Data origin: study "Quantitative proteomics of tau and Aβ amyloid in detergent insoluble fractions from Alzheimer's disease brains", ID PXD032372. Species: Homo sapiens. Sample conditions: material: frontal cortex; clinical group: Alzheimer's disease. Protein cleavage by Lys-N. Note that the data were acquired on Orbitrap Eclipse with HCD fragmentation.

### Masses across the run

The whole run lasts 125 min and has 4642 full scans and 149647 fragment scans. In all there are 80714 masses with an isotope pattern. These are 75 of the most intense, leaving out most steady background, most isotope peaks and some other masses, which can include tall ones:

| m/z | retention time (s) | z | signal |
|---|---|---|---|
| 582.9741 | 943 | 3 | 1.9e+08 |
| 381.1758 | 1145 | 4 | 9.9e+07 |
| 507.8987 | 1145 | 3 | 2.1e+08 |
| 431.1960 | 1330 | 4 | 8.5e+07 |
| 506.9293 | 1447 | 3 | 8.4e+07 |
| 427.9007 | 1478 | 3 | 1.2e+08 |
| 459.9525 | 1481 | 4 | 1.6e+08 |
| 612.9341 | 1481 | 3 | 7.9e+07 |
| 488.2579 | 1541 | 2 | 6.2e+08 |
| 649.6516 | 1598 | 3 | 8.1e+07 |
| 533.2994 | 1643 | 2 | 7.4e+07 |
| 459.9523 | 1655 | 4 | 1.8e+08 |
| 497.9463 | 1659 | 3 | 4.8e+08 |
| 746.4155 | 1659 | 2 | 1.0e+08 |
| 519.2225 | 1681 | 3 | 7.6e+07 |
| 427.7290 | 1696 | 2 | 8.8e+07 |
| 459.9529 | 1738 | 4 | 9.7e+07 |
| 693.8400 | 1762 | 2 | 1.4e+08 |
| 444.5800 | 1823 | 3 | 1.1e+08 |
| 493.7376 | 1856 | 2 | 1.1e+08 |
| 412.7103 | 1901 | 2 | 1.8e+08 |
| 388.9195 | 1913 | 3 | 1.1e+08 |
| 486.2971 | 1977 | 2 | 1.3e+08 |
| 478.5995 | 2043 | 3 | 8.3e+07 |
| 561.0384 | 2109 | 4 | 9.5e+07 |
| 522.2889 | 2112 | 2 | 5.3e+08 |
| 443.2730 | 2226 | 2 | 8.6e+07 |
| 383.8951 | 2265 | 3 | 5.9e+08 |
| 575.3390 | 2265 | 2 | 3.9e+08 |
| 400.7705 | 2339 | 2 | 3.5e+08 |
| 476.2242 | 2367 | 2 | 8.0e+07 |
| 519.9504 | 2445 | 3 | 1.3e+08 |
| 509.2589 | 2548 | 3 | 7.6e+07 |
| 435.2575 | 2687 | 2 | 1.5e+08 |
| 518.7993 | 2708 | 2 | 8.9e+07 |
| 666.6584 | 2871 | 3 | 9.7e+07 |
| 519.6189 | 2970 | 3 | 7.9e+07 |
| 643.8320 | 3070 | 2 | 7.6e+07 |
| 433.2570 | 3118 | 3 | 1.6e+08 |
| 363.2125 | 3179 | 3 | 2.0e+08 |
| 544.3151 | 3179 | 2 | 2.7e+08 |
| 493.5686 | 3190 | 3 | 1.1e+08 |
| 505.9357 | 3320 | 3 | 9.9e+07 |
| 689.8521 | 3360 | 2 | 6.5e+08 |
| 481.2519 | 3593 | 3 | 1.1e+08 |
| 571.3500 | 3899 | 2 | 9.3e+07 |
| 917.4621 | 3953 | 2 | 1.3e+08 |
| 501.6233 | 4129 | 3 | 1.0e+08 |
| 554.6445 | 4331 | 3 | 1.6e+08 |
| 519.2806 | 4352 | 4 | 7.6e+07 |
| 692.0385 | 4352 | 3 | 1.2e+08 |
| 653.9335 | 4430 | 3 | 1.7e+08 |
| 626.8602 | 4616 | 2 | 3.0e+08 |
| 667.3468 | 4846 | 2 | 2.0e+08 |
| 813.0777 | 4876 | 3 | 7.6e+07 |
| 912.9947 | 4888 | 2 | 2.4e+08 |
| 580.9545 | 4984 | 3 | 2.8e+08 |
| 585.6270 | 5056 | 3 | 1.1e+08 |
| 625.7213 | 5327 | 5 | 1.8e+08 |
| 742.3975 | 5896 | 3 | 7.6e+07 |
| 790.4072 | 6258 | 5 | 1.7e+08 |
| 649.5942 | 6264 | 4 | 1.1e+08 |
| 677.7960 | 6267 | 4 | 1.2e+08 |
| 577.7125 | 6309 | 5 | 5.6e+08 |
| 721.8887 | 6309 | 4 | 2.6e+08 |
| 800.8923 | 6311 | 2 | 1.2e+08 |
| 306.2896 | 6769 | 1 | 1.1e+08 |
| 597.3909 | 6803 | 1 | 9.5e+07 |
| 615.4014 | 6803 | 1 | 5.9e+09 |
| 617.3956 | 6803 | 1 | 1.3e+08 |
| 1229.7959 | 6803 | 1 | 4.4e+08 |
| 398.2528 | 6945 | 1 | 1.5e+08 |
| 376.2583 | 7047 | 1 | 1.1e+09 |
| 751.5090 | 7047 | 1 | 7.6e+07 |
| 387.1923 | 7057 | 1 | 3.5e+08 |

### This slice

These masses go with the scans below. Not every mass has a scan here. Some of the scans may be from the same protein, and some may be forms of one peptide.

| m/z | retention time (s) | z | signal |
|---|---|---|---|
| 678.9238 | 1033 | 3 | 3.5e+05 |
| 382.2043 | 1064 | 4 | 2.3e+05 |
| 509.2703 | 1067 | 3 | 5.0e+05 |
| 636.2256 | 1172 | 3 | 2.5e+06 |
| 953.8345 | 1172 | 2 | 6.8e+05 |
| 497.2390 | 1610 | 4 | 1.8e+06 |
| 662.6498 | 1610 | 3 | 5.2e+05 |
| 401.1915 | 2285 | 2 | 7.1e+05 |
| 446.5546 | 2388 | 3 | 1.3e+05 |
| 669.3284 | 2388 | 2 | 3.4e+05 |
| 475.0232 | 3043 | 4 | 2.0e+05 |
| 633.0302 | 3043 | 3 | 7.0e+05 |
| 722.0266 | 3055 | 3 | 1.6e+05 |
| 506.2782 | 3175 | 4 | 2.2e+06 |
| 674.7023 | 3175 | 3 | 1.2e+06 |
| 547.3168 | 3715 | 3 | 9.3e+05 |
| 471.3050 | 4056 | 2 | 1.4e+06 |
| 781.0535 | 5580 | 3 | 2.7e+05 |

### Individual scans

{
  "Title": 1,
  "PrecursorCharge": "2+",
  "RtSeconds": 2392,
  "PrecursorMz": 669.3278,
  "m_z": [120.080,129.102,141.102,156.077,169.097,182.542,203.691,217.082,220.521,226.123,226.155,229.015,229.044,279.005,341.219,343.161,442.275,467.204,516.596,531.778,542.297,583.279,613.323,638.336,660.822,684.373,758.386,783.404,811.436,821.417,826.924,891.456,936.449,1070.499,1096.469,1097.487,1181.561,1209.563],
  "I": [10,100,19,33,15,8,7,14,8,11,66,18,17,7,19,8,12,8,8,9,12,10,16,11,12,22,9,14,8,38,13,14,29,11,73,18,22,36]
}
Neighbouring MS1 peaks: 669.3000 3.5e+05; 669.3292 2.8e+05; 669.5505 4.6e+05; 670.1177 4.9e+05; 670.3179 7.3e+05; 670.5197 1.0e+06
Rank 1: KLC[Carbamidomethyl]DSYEIRPG
Confidence in the match: 99%
Source protein: Heterogeneous nuclear ribonucleoprotein R (HNRNPR, O43390)
Annotated peaks:
ion	m/z
y4	442.275
y7 +SYE	821.417
y8 +D	936.449
y9 +C[Carbamidomethyl]	1096.469
y10 +L	1209.563
b9^2	583.279
precursor-17^2	660.822

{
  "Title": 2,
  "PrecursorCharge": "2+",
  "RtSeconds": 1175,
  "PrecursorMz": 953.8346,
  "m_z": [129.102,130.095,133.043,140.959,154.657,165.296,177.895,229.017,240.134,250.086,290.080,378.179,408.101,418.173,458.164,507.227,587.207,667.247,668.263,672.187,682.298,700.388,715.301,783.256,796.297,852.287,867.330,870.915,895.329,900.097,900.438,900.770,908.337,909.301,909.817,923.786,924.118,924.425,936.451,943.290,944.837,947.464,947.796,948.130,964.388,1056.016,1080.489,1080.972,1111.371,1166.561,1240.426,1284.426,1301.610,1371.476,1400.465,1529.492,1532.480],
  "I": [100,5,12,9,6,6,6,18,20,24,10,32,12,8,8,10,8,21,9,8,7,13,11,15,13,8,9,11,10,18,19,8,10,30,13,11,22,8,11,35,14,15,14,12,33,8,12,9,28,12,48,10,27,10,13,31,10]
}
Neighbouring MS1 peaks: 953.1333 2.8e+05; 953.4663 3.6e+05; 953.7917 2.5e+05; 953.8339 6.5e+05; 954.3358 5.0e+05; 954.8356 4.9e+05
Rank 1: KSC[Carbamidomethyl]C[Carbamidomethyl]SC[Carbamidomethyl]C[Carbamidomethyl]PAEC[Carbamidomethyl]EKC[Carbamidomethyl]A
Confidence in the match: 99%
Source protein: Metallothionein-3 (MT3, P25713)
Annotated peaks:
ion	m/z
y2 +C[Carbamidomethyl]A	250.086
y3 +K	378.179
y4 +E	507.227
y5 +C[Carbamidomethyl]	667.247
y6 +E	796.297
y7 +A	867.330
y8 +P	964.388
y10 +C[Carbamidomethyl]C[Carbamidomethyl]	1284.426
y11 +S	1371.476
b6	783.256
b7 +C[Carbamidomethyl]	943.290
b9 +PA	1111.371
b10 +E	1240.426
b11 +C[Carbamidomethyl]	1400.465
b12 +E	1529.492
b14^2 +KC[Carbamidomethyl]	909.301
precursor-18^2	944.837
internal-EC[Carbamidomethyl]	290.080
internal-SC[Carbamidomethyl]C[Carbamidomethyl]	408.101
internal-C[Carbamidomethyl]EK	418.173
internal-PAEC[Carbamidomethyl]E	587.207
internal-PAEC[Carbamidomethyl]EK	715.301
immonium C(cam)	133.043

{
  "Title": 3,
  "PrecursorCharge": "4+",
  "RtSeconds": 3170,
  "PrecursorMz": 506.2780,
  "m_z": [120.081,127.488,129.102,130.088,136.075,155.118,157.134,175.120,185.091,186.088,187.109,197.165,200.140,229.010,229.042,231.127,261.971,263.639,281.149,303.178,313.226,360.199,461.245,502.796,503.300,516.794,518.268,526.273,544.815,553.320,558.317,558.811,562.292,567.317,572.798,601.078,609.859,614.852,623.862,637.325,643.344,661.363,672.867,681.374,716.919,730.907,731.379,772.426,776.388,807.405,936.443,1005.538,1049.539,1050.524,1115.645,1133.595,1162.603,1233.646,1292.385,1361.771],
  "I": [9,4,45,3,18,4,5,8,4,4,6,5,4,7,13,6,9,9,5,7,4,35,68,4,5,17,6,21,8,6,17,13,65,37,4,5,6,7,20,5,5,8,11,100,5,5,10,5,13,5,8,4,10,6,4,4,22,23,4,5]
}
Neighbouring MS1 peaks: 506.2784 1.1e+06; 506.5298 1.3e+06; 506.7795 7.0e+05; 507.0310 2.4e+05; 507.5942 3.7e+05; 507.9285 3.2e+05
Rank 1: KALLERTGYTLDVTTGQR
Confidence in the match: 99%
Source protein: Heterogeneous nuclear ribonucleoprotein R (HNRNPR, O43390) (or a close relative)
Annotated peaks:
ion	m/z
y1 +R	175.120
y2 +Q	303.178
y3 +G	360.199
y4 +T	461.245
y4^2	231.127
y5 +T	562.292
y6 +V	661.363
y7 +D	776.388
b2 +KA	200.140
b3 +L	313.226
b9^2	516.794
b10^2 +T	567.317
b11^2 +L	623.862
b12^2 +D	681.374
b13^2 +V	730.907
y6-18	643.344
b10-18^2	558.317
b10-17^2	558.811
b11-18^2	614.852
b12-17^2	672.867
b14-18^2	772.426
internal-GQ	186.088
immonium Y	136.075

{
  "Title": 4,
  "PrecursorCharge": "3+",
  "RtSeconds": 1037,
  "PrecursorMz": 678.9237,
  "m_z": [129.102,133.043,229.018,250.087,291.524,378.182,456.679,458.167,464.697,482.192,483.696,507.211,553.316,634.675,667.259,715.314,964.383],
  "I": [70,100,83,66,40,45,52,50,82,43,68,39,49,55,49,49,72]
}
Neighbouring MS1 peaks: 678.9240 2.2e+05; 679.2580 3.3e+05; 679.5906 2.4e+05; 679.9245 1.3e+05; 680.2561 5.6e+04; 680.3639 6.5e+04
Compared with scan 2, this peptide measures about 128.09 Da heavier. The peaks in common include scan 2's y2, y3, y5 and y8.
Rank 1: KKSC[Carbamidomethyl]C[Carbamidomethyl]SC[Carbamidomethyl]C[Carbamidomethyl]PAEC[Carbamidomethyl]EKC[Carbamidomethyl]A
Confidence in the match: 90%
Source protein: Metallothionein-3 (MT3, P25713)
Annotated peaks:
ion	m/z
y2 +C[Carbamidomethyl]A	250.087
y3 +K	378.182
y5 +C[Carbamidomethyl]E	667.259
y8 +PAE	964.383
b2^2 +KK	129.102
internal-PAEC[Carbamidomethyl]EK	715.314
immonium C(cam)	133.043

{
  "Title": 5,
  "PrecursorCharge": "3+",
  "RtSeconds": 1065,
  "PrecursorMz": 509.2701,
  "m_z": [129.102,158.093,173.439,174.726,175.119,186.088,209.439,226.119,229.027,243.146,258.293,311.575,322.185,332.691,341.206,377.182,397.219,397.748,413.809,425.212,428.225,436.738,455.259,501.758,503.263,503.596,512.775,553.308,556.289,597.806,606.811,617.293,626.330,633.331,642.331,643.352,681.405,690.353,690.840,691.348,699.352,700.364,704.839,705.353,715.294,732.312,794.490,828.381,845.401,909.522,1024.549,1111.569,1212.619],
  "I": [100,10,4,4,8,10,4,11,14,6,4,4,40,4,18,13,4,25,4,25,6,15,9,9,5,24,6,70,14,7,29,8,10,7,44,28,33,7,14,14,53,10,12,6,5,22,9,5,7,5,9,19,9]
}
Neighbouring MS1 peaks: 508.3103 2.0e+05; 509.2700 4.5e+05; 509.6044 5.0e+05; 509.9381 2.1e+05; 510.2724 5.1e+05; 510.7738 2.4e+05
Rank 1: KNATSDDIKKSYR
Confidence in the match: 99%
Source protein: DnaJ homolog subfamily C member 5 (DNAJC5, Q9H3Z4)
Annotated peaks:
ion	m/z
y1 +R	175.119
y3 +SY	425.212
y4 +K	553.308
y5 +K	681.405
y5^2	341.206
y6 +I	794.490
y6^2	397.748
y7 +D	909.522
y7^2	455.259
y8 +D	1024.549
y8^2	512.775
y9 +S	1111.569
y9^2	556.289
y10 +T	1212.619
y10^2	606.811
y11^2 +A	642.331
y12^2 +N	699.352
b2 +KN	243.146
b6	617.293
b7 +D	732.312
b8 +I	845.401
y1-17	158.093
y5-17^2	332.691
y10-18^2	597.806
y11-18^2	633.331
y12-18^2	690.353
y12-17^2	690.840
b2-17	226.119
b4-18	397.219
b7-17	715.294
b8-17	828.381
precursor-18^3	503.263
precursor-17^3	503.596
internal-NA	186.088
y12-17^2 iso1	691.348

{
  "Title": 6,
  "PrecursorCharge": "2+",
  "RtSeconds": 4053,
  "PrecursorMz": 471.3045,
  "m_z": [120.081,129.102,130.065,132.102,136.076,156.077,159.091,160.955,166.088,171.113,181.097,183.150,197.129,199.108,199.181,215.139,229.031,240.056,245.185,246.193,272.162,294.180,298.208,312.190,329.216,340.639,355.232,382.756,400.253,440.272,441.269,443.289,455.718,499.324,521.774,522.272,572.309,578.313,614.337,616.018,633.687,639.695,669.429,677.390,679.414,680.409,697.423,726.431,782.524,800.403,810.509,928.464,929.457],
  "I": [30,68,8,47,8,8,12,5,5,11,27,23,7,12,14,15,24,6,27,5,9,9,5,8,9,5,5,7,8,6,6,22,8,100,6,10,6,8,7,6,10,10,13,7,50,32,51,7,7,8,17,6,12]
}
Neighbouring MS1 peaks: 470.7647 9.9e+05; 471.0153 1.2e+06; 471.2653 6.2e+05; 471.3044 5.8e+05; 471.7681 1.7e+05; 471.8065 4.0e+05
Rank 1: KVTAVPTLL
Confidence in the match: 99%
Source protein: Thioredoxin domain-containing protein 17 (TXNDC17, Q9BRA2)
Annotated peaks:
ion	m/z
y1 +L	132.102
y2 +L	245.185
y4 +PT	443.289
b3 +KVT	329.216
b4 +A	400.253
b5 +V	499.324
b7 +PT	697.423
b8 +L	810.509
b3-17	312.190
b7-18	679.414
a7	669.429
internal-AV	171.113
internal-PT-18	181.097
internal-VP	197.129
internal-PT	199.108
internal-TL	215.139
internal-VTA	272.162

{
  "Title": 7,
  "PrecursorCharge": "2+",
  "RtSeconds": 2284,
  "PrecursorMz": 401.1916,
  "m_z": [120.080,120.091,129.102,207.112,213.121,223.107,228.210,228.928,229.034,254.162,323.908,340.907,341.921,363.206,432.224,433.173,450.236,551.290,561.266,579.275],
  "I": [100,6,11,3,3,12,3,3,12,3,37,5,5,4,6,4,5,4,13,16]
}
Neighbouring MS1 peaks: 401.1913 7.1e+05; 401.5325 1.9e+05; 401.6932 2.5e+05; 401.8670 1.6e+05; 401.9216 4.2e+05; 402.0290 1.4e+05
Rank 1: KSFSEFG
Confidence in the match: 95%
Source protein: Heterogeneous nuclear ribonucleoprotein R (HNRNPR, O43390)
Annotated peaks:
ion	m/z
y2 +FG	223.107
b3 +KSF	363.206
b4 +S	450.236
b5 +E	579.275
b4-18	432.224
b5-18	561.266
immonium F	120.080

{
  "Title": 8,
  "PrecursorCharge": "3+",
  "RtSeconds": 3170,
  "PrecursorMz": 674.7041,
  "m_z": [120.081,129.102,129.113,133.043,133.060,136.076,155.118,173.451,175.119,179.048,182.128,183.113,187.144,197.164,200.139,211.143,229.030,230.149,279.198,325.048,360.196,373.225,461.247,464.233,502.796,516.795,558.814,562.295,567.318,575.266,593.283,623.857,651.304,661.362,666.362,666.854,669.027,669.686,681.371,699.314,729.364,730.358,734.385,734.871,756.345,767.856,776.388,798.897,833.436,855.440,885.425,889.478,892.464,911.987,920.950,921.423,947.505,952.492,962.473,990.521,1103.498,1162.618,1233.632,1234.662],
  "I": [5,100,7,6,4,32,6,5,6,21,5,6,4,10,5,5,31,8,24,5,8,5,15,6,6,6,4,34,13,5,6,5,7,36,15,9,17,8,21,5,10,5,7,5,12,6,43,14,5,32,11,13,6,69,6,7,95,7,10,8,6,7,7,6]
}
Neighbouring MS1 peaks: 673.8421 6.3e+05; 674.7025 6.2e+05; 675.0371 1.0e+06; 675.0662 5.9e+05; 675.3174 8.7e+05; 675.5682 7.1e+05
The same neutral mass as scan 3, at another charge and at about the same time. Shared peaks include that scan's b11^2, b12^2, y1, y3, y4, y5, y6 and y7.
Rank 1: KALLERTGYTLDVTTGQR
Confidence in the match: 99%
Source protein: Heterogeneous nuclear ribonucleoprotein R (HNRNPR, O43390) (or a close relative)
Annotated peaks:
ion	m/z
y1 +R	175.119
y3 +GQ	360.196
y4 +T	461.247
y5 +T	562.295
y6 +V	661.362
y7 +D	776.388
y8 +L	889.478
y9 +T	990.521
y13^2	734.385
y14^2 +E	798.897
y15^2 +L	855.440
y16^2 +L	911.987
y17^2 +A	947.505
b2 +KA	200.139
b9^2	516.795
b10^2 +T	567.318
b11^2 +L	623.857
b12^2 +D	681.371
b2-18	182.128
b2-17	183.113
precursor-17^3	669.027
immonium R	129.113
immonium Y	136.076

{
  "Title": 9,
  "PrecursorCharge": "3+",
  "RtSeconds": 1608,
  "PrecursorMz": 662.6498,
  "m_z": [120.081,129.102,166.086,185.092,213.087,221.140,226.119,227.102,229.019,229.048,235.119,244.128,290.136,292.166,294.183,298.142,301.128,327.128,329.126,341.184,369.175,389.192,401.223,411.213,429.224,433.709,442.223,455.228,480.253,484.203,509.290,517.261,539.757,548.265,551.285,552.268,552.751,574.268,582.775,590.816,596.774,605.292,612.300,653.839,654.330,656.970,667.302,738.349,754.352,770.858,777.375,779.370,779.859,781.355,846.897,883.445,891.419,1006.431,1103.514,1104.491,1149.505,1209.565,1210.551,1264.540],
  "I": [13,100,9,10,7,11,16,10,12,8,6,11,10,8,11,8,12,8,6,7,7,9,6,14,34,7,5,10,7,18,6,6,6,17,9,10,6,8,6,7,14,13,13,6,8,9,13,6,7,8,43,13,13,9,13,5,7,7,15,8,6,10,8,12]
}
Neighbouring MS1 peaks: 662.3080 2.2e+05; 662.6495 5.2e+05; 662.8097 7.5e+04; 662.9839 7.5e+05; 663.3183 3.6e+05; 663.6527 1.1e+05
Rank 1: KYHPDKNPDNPEAADKF
Confidence in the match: 99%
Source protein: DnaJ homolog subfamily C member 5 (DNAJC5, Q9H3Z4)
Annotated peaks:
ion	m/z
y1 +F	166.086
y2 +K	294.183
y4 +AD	480.253
y5 +A	551.285
y7 +PE	777.375
y7^2	389.192
y8 +N	891.419
y9 +D	1006.431
y10 +P	1103.514
y14^2	779.370
b2 +KY	292.166
b3 +H	429.224
b7	883.445
b7^2	442.223
b9^2 +PD	548.265
b10 +N	1209.565
b10^2	605.292
b15^2	846.897
y14-17^2	770.858
b3-18	411.213
b7-17^2	433.709
b9-17^2	539.757
b10-17^2	596.774
a3	401.223
precursor-17^3	656.970
internal-PD-28	185.092
internal-PD	213.087
internal-PE	227.102
internal-HP	235.119
internal-DK	244.128
internal-PEA	298.142
internal-YH	301.128
internal-NPD	327.128
internal-PDK	341.184
internal-PEAA	369.175
internal-PDKN	455.228
internal-PEAAD	484.203
internal-PEAADK	612.300
internal-PDKNPD	667.302
immonium F	120.081

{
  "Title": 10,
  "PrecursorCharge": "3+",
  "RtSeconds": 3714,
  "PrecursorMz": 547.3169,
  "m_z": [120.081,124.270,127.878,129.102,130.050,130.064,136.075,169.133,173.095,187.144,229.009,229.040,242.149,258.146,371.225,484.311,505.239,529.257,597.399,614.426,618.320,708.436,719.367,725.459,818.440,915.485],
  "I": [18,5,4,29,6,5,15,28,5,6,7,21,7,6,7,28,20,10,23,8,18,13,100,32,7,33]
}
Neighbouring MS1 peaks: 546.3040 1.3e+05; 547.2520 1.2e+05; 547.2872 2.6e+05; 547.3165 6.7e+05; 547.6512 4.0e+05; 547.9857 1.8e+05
Rank 1: KELLLQPVTISRNE
Confidence in the match: 99%
Source protein: Actin-related protein 2/3 complex subunit 4 (ARPC4, P59998)
Annotated peaks:
ion	m/z
y4	505.239
y5 +I	618.320
y6 +T	719.367
y7 +V	818.440
y8 +P	915.485
b2 +KE	258.146
b3 +L	371.225
b4 +L	484.311
b5 +L	597.399
b6 +Q	725.459
y1-18	130.050
b6-17	708.436
internal-LQ	242.149

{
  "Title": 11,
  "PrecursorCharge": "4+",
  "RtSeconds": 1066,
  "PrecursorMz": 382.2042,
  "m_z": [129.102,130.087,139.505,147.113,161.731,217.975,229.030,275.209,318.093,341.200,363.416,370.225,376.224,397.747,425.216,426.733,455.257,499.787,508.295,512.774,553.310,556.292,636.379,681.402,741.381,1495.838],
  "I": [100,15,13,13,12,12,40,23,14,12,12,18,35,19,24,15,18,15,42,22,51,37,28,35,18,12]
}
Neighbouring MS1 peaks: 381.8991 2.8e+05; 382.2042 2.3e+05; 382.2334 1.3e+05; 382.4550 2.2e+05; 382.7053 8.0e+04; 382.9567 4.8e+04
Same neutral mass as scan 5, in a different charge state and at about the same time. The peaks in common include that scan's y3, y4, y5, y5^2, y6^2, y7^2, y8^2 and y9^2.
Rank 1: KNATSDDIKKSYR
Confidence in the match: 99%
Source protein: DnaJ homolog subfamily C member 5 (DNAJC5, Q9H3Z4)
Annotated peaks:
ion	m/z
y3 +SYR	425.216
y4 +K	553.310
y5 +K	681.402
y5^2	341.200
y6^2 +I	397.747
y7^2 +D	455.257
y8^2 +D	512.774
y9^2 +S	556.292
internal-SDD	318.093

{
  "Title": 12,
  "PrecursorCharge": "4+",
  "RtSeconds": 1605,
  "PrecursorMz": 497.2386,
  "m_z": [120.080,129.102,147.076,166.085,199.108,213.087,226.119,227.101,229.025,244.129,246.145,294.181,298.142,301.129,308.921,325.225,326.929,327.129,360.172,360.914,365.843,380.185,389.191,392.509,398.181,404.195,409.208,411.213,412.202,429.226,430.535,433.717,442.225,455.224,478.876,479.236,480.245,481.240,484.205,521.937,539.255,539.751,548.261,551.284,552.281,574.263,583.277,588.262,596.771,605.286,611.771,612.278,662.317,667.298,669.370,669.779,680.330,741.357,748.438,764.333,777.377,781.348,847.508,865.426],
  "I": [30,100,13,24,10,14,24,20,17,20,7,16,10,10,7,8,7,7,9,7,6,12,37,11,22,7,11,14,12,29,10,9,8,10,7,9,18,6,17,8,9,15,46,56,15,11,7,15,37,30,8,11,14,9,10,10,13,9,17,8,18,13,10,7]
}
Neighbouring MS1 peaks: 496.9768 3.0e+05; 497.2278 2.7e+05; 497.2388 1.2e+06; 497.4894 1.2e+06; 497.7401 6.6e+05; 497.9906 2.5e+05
Same neutral mass as scan 9, in a different charge state and at about the same time. Recurring here: that scan's b9^2, b10^2, y1, y2, y4, y5, y7 and y7^2.
Rank 1: KYHPDKNPDNPEAADKF
Confidence in the match: 99%
Source protein: DnaJ homolog subfamily C member 5 (DNAJC5, Q9H3Z4)
Annotated peaks:
ion	m/z
y1 +F	166.085
y2 +K	294.181
y3 +D	409.208
y4 +A	480.245
y5 +A	551.284
y6 +E	680.330
y7 +P	777.377
y7^2	389.191
b3 +KYH	429.226
b7^2	442.225
b9^2 +PD	548.261
b9^3	365.843
b10^2 +N	605.286
y6-18	662.317
y7-18^2	380.185
b3-18	411.213
b3-17	412.202
b7-18	865.426
b7-17^2	433.717
b9-18^2	539.255
b9-17^2	539.751
b10-17^2	596.771
internal-PE-28	199.108
internal-PD	213.087
internal-PE	227.101
internal-DK	244.129
internal-PEA	298.142
internal-YH	301.129
internal-NPD	327.129
internal-YHP	398.181
internal-PDKN	455.224
internal-PEAAD	484.205
internal-PDKNP	552.281
immonium F	120.080

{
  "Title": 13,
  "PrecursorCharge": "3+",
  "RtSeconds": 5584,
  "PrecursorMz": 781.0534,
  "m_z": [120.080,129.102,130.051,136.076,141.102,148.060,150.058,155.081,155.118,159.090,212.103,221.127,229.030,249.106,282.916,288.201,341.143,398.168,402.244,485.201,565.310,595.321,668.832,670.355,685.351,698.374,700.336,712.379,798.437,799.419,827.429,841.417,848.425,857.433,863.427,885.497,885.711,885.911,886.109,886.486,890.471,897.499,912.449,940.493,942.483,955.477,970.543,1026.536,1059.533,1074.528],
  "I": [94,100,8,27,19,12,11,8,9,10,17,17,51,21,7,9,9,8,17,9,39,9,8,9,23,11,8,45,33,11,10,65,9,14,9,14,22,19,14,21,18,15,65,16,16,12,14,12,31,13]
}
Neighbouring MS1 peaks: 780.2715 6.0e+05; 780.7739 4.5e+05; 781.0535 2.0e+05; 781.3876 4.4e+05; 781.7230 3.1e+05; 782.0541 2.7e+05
Rank 1: KEELNAISGPNEFAEFYNRL
Confidence in the match: 99%
Source protein: Splicing factor 3A subunit 3 (SF3A3, Q12874)
Annotated peaks:
ion	m/z
y2 +RL	288.201
y3 +N	402.244
y4 +Y	565.310
y5 +F	712.379
y6 +E	841.417
y7 +A	912.449
y8 +F	1059.533
y11^2 +PNE	700.336
b6	685.351
b7 +I	798.437
b9 +SG	942.483
internal-GP	155.081
internal-PN	212.103
internal-PNE	341.143
internal-GPNE	398.168
immonium F	120.080
immonium Y	136.076

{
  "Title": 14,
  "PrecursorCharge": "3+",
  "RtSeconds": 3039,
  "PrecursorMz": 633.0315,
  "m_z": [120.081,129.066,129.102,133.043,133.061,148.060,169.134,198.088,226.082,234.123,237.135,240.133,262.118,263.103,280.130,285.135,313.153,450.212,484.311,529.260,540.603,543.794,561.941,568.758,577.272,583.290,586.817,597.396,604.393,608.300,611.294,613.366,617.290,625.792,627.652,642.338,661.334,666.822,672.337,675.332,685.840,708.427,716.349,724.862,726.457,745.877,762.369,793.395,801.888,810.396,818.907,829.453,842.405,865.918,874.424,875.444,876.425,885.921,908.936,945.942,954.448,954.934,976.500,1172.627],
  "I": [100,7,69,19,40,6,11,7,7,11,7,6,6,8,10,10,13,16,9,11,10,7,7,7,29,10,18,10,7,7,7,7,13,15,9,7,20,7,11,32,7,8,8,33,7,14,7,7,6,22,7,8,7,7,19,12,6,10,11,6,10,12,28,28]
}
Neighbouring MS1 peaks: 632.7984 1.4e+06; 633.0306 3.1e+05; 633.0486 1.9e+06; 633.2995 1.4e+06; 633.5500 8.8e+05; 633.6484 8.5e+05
Compared with scan 10, this peptide measures about 257.14 Da heavier. The peaks in common include scan 10's b4 and b5. Shifted by that mass: scan 10's y4 to 762.369 (y6 here), y6 to 976.500 (y8 here), y8 to 1172.627 (y10 here).
Rank 1: KELLLQPVTISRNEKE
Confidence in the match: 99%
Source protein: Actin-related protein 2/3 complex subunit 4 (ARPC4, P59998)
Annotated peaks:
ion	m/z
y1 +E	148.060
y5	675.332
y6 +S	762.369
y7 +I	875.444
y8 +T	976.500
y10 +PV	1172.627
y10^2	586.817
b4	484.311
b5 +L	597.396
y11-17^2	642.338
b2-18	240.133
b6-17	708.427

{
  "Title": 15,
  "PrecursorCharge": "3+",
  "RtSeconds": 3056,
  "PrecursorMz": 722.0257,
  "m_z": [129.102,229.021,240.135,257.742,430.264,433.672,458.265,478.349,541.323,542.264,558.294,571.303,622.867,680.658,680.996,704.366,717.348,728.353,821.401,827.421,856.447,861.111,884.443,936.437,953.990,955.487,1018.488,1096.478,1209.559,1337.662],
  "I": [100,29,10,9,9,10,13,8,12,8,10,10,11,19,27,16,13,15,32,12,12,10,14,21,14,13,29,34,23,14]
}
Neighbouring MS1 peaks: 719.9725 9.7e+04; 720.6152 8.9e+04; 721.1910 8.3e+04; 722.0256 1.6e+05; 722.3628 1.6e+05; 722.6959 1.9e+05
Against scan 1, the neutral mass is about 826.41 Da heavier. Recurring here: that scan's y7, y8, y9 and y10.
Rank 1: KEAAQEAVKLC[Carbamidomethyl]DSYEIRPG
Confidence in the match: 90%
Source protein: Heterogeneous nuclear ribonucleoprotein R (HNRNPR, O43390)
Annotated peaks:
ion	m/z
y7	821.401
y8 +D	936.437
y9 +C[Carbamidomethyl]	1096.478
y10 +L	1209.559
y11 +K	1337.662
y18^2	1018.488
b7	728.353
b8 +V	827.421
y6-17	717.348
b2-18	240.135

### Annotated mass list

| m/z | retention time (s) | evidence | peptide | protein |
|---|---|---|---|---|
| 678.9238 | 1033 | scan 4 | KKSC[Carbamidomethyl]C[Carbamidomethyl]SC[Carbamidomethyl]C[Carbamidomethyl]PAEC[Carbamidomethyl]EKC[Carbamidomethyl]A | MT3 |
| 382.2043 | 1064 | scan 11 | KNATSDDIKKSYR | DNAJC5 |
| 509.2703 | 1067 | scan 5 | KNATSDDIKKSYR | DNAJC5 |
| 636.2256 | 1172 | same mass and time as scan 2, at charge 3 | KSC[Carbamidomethyl]C[Carbamidomethyl]SC[Carbamidomethyl]C[Carbamidomethyl]PAEC[Carbamidomethyl]EKC[Carbamidomethyl]A | MT3 |
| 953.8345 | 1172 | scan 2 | KSC[Carbamidomethyl]C[Carbamidomethyl]SC[Carbamidomethyl]C[Carbamidomethyl]PAEC[Carbamidomethyl]EKC[Carbamidomethyl]A | MT3 |
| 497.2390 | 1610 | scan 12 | KYHPDKNPDNPEAADKF | DNAJC5 |
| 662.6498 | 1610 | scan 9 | KYHPDKNPDNPEAADKF | DNAJC5 |
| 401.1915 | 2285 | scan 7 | KSFSEFG | HNRNPR |
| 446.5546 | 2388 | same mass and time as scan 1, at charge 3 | KLC[Carbamidomethyl]DSYEIRPG | HNRNPR |
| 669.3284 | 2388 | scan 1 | KLC[Carbamidomethyl]DSYEIRPG | HNRNPR |
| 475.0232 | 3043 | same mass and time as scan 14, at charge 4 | KELLLQPVTISRNEKE | ARPC4 |
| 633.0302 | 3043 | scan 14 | KELLLQPVTISRNEKE | ARPC4 |
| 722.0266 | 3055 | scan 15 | KEAAQEAVKLC[Carbamidomethyl]DSYEIRPG | HNRNPR |
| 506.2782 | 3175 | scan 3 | KALLERTGYTLDVTTGQR | HNRNPR (or a close relative) |
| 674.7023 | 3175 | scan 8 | KALLERTGYTLDVTTGQR | HNRNPR (or a close relative) |
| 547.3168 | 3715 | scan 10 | KELLLQPVTISRNE | ARPC4 |
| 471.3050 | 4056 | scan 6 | KVTAVPTLL | TXNDC17 |
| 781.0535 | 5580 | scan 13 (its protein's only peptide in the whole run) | KEELNAISGPNEFAEFYNRL | SF3A3 (rests on one peptide) |

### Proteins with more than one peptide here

- Scans 1, 3, 7, 8 and 15: 4 peptides of Heterogeneous nuclear ribonucleoprotein R (HNRNPR, O43390). These scans cover residues 128-145, 216-234 and 359-365 of its 633 residues. 1 of the peptides could also come from a close relative.
- Scans 2 and 4: 2 peptides of Metallothionein-3 (MT3, P25713). These scans cover residues 31-46 of its 68 residues.
- Scans 5, 9, 11 and 12: 2 peptides of DnaJ homolog subfamily C member 5 (DNAJC5, Q9H3Z4). These scans cover residues 24-36 and 41-57 of its 198 residues.
- Scans 10 and 14: 2 peptides of Actin-related protein 2/3 complex subunit 4 (ARPC4, P59998). These scans cover residues 44-59 of its 168 residues.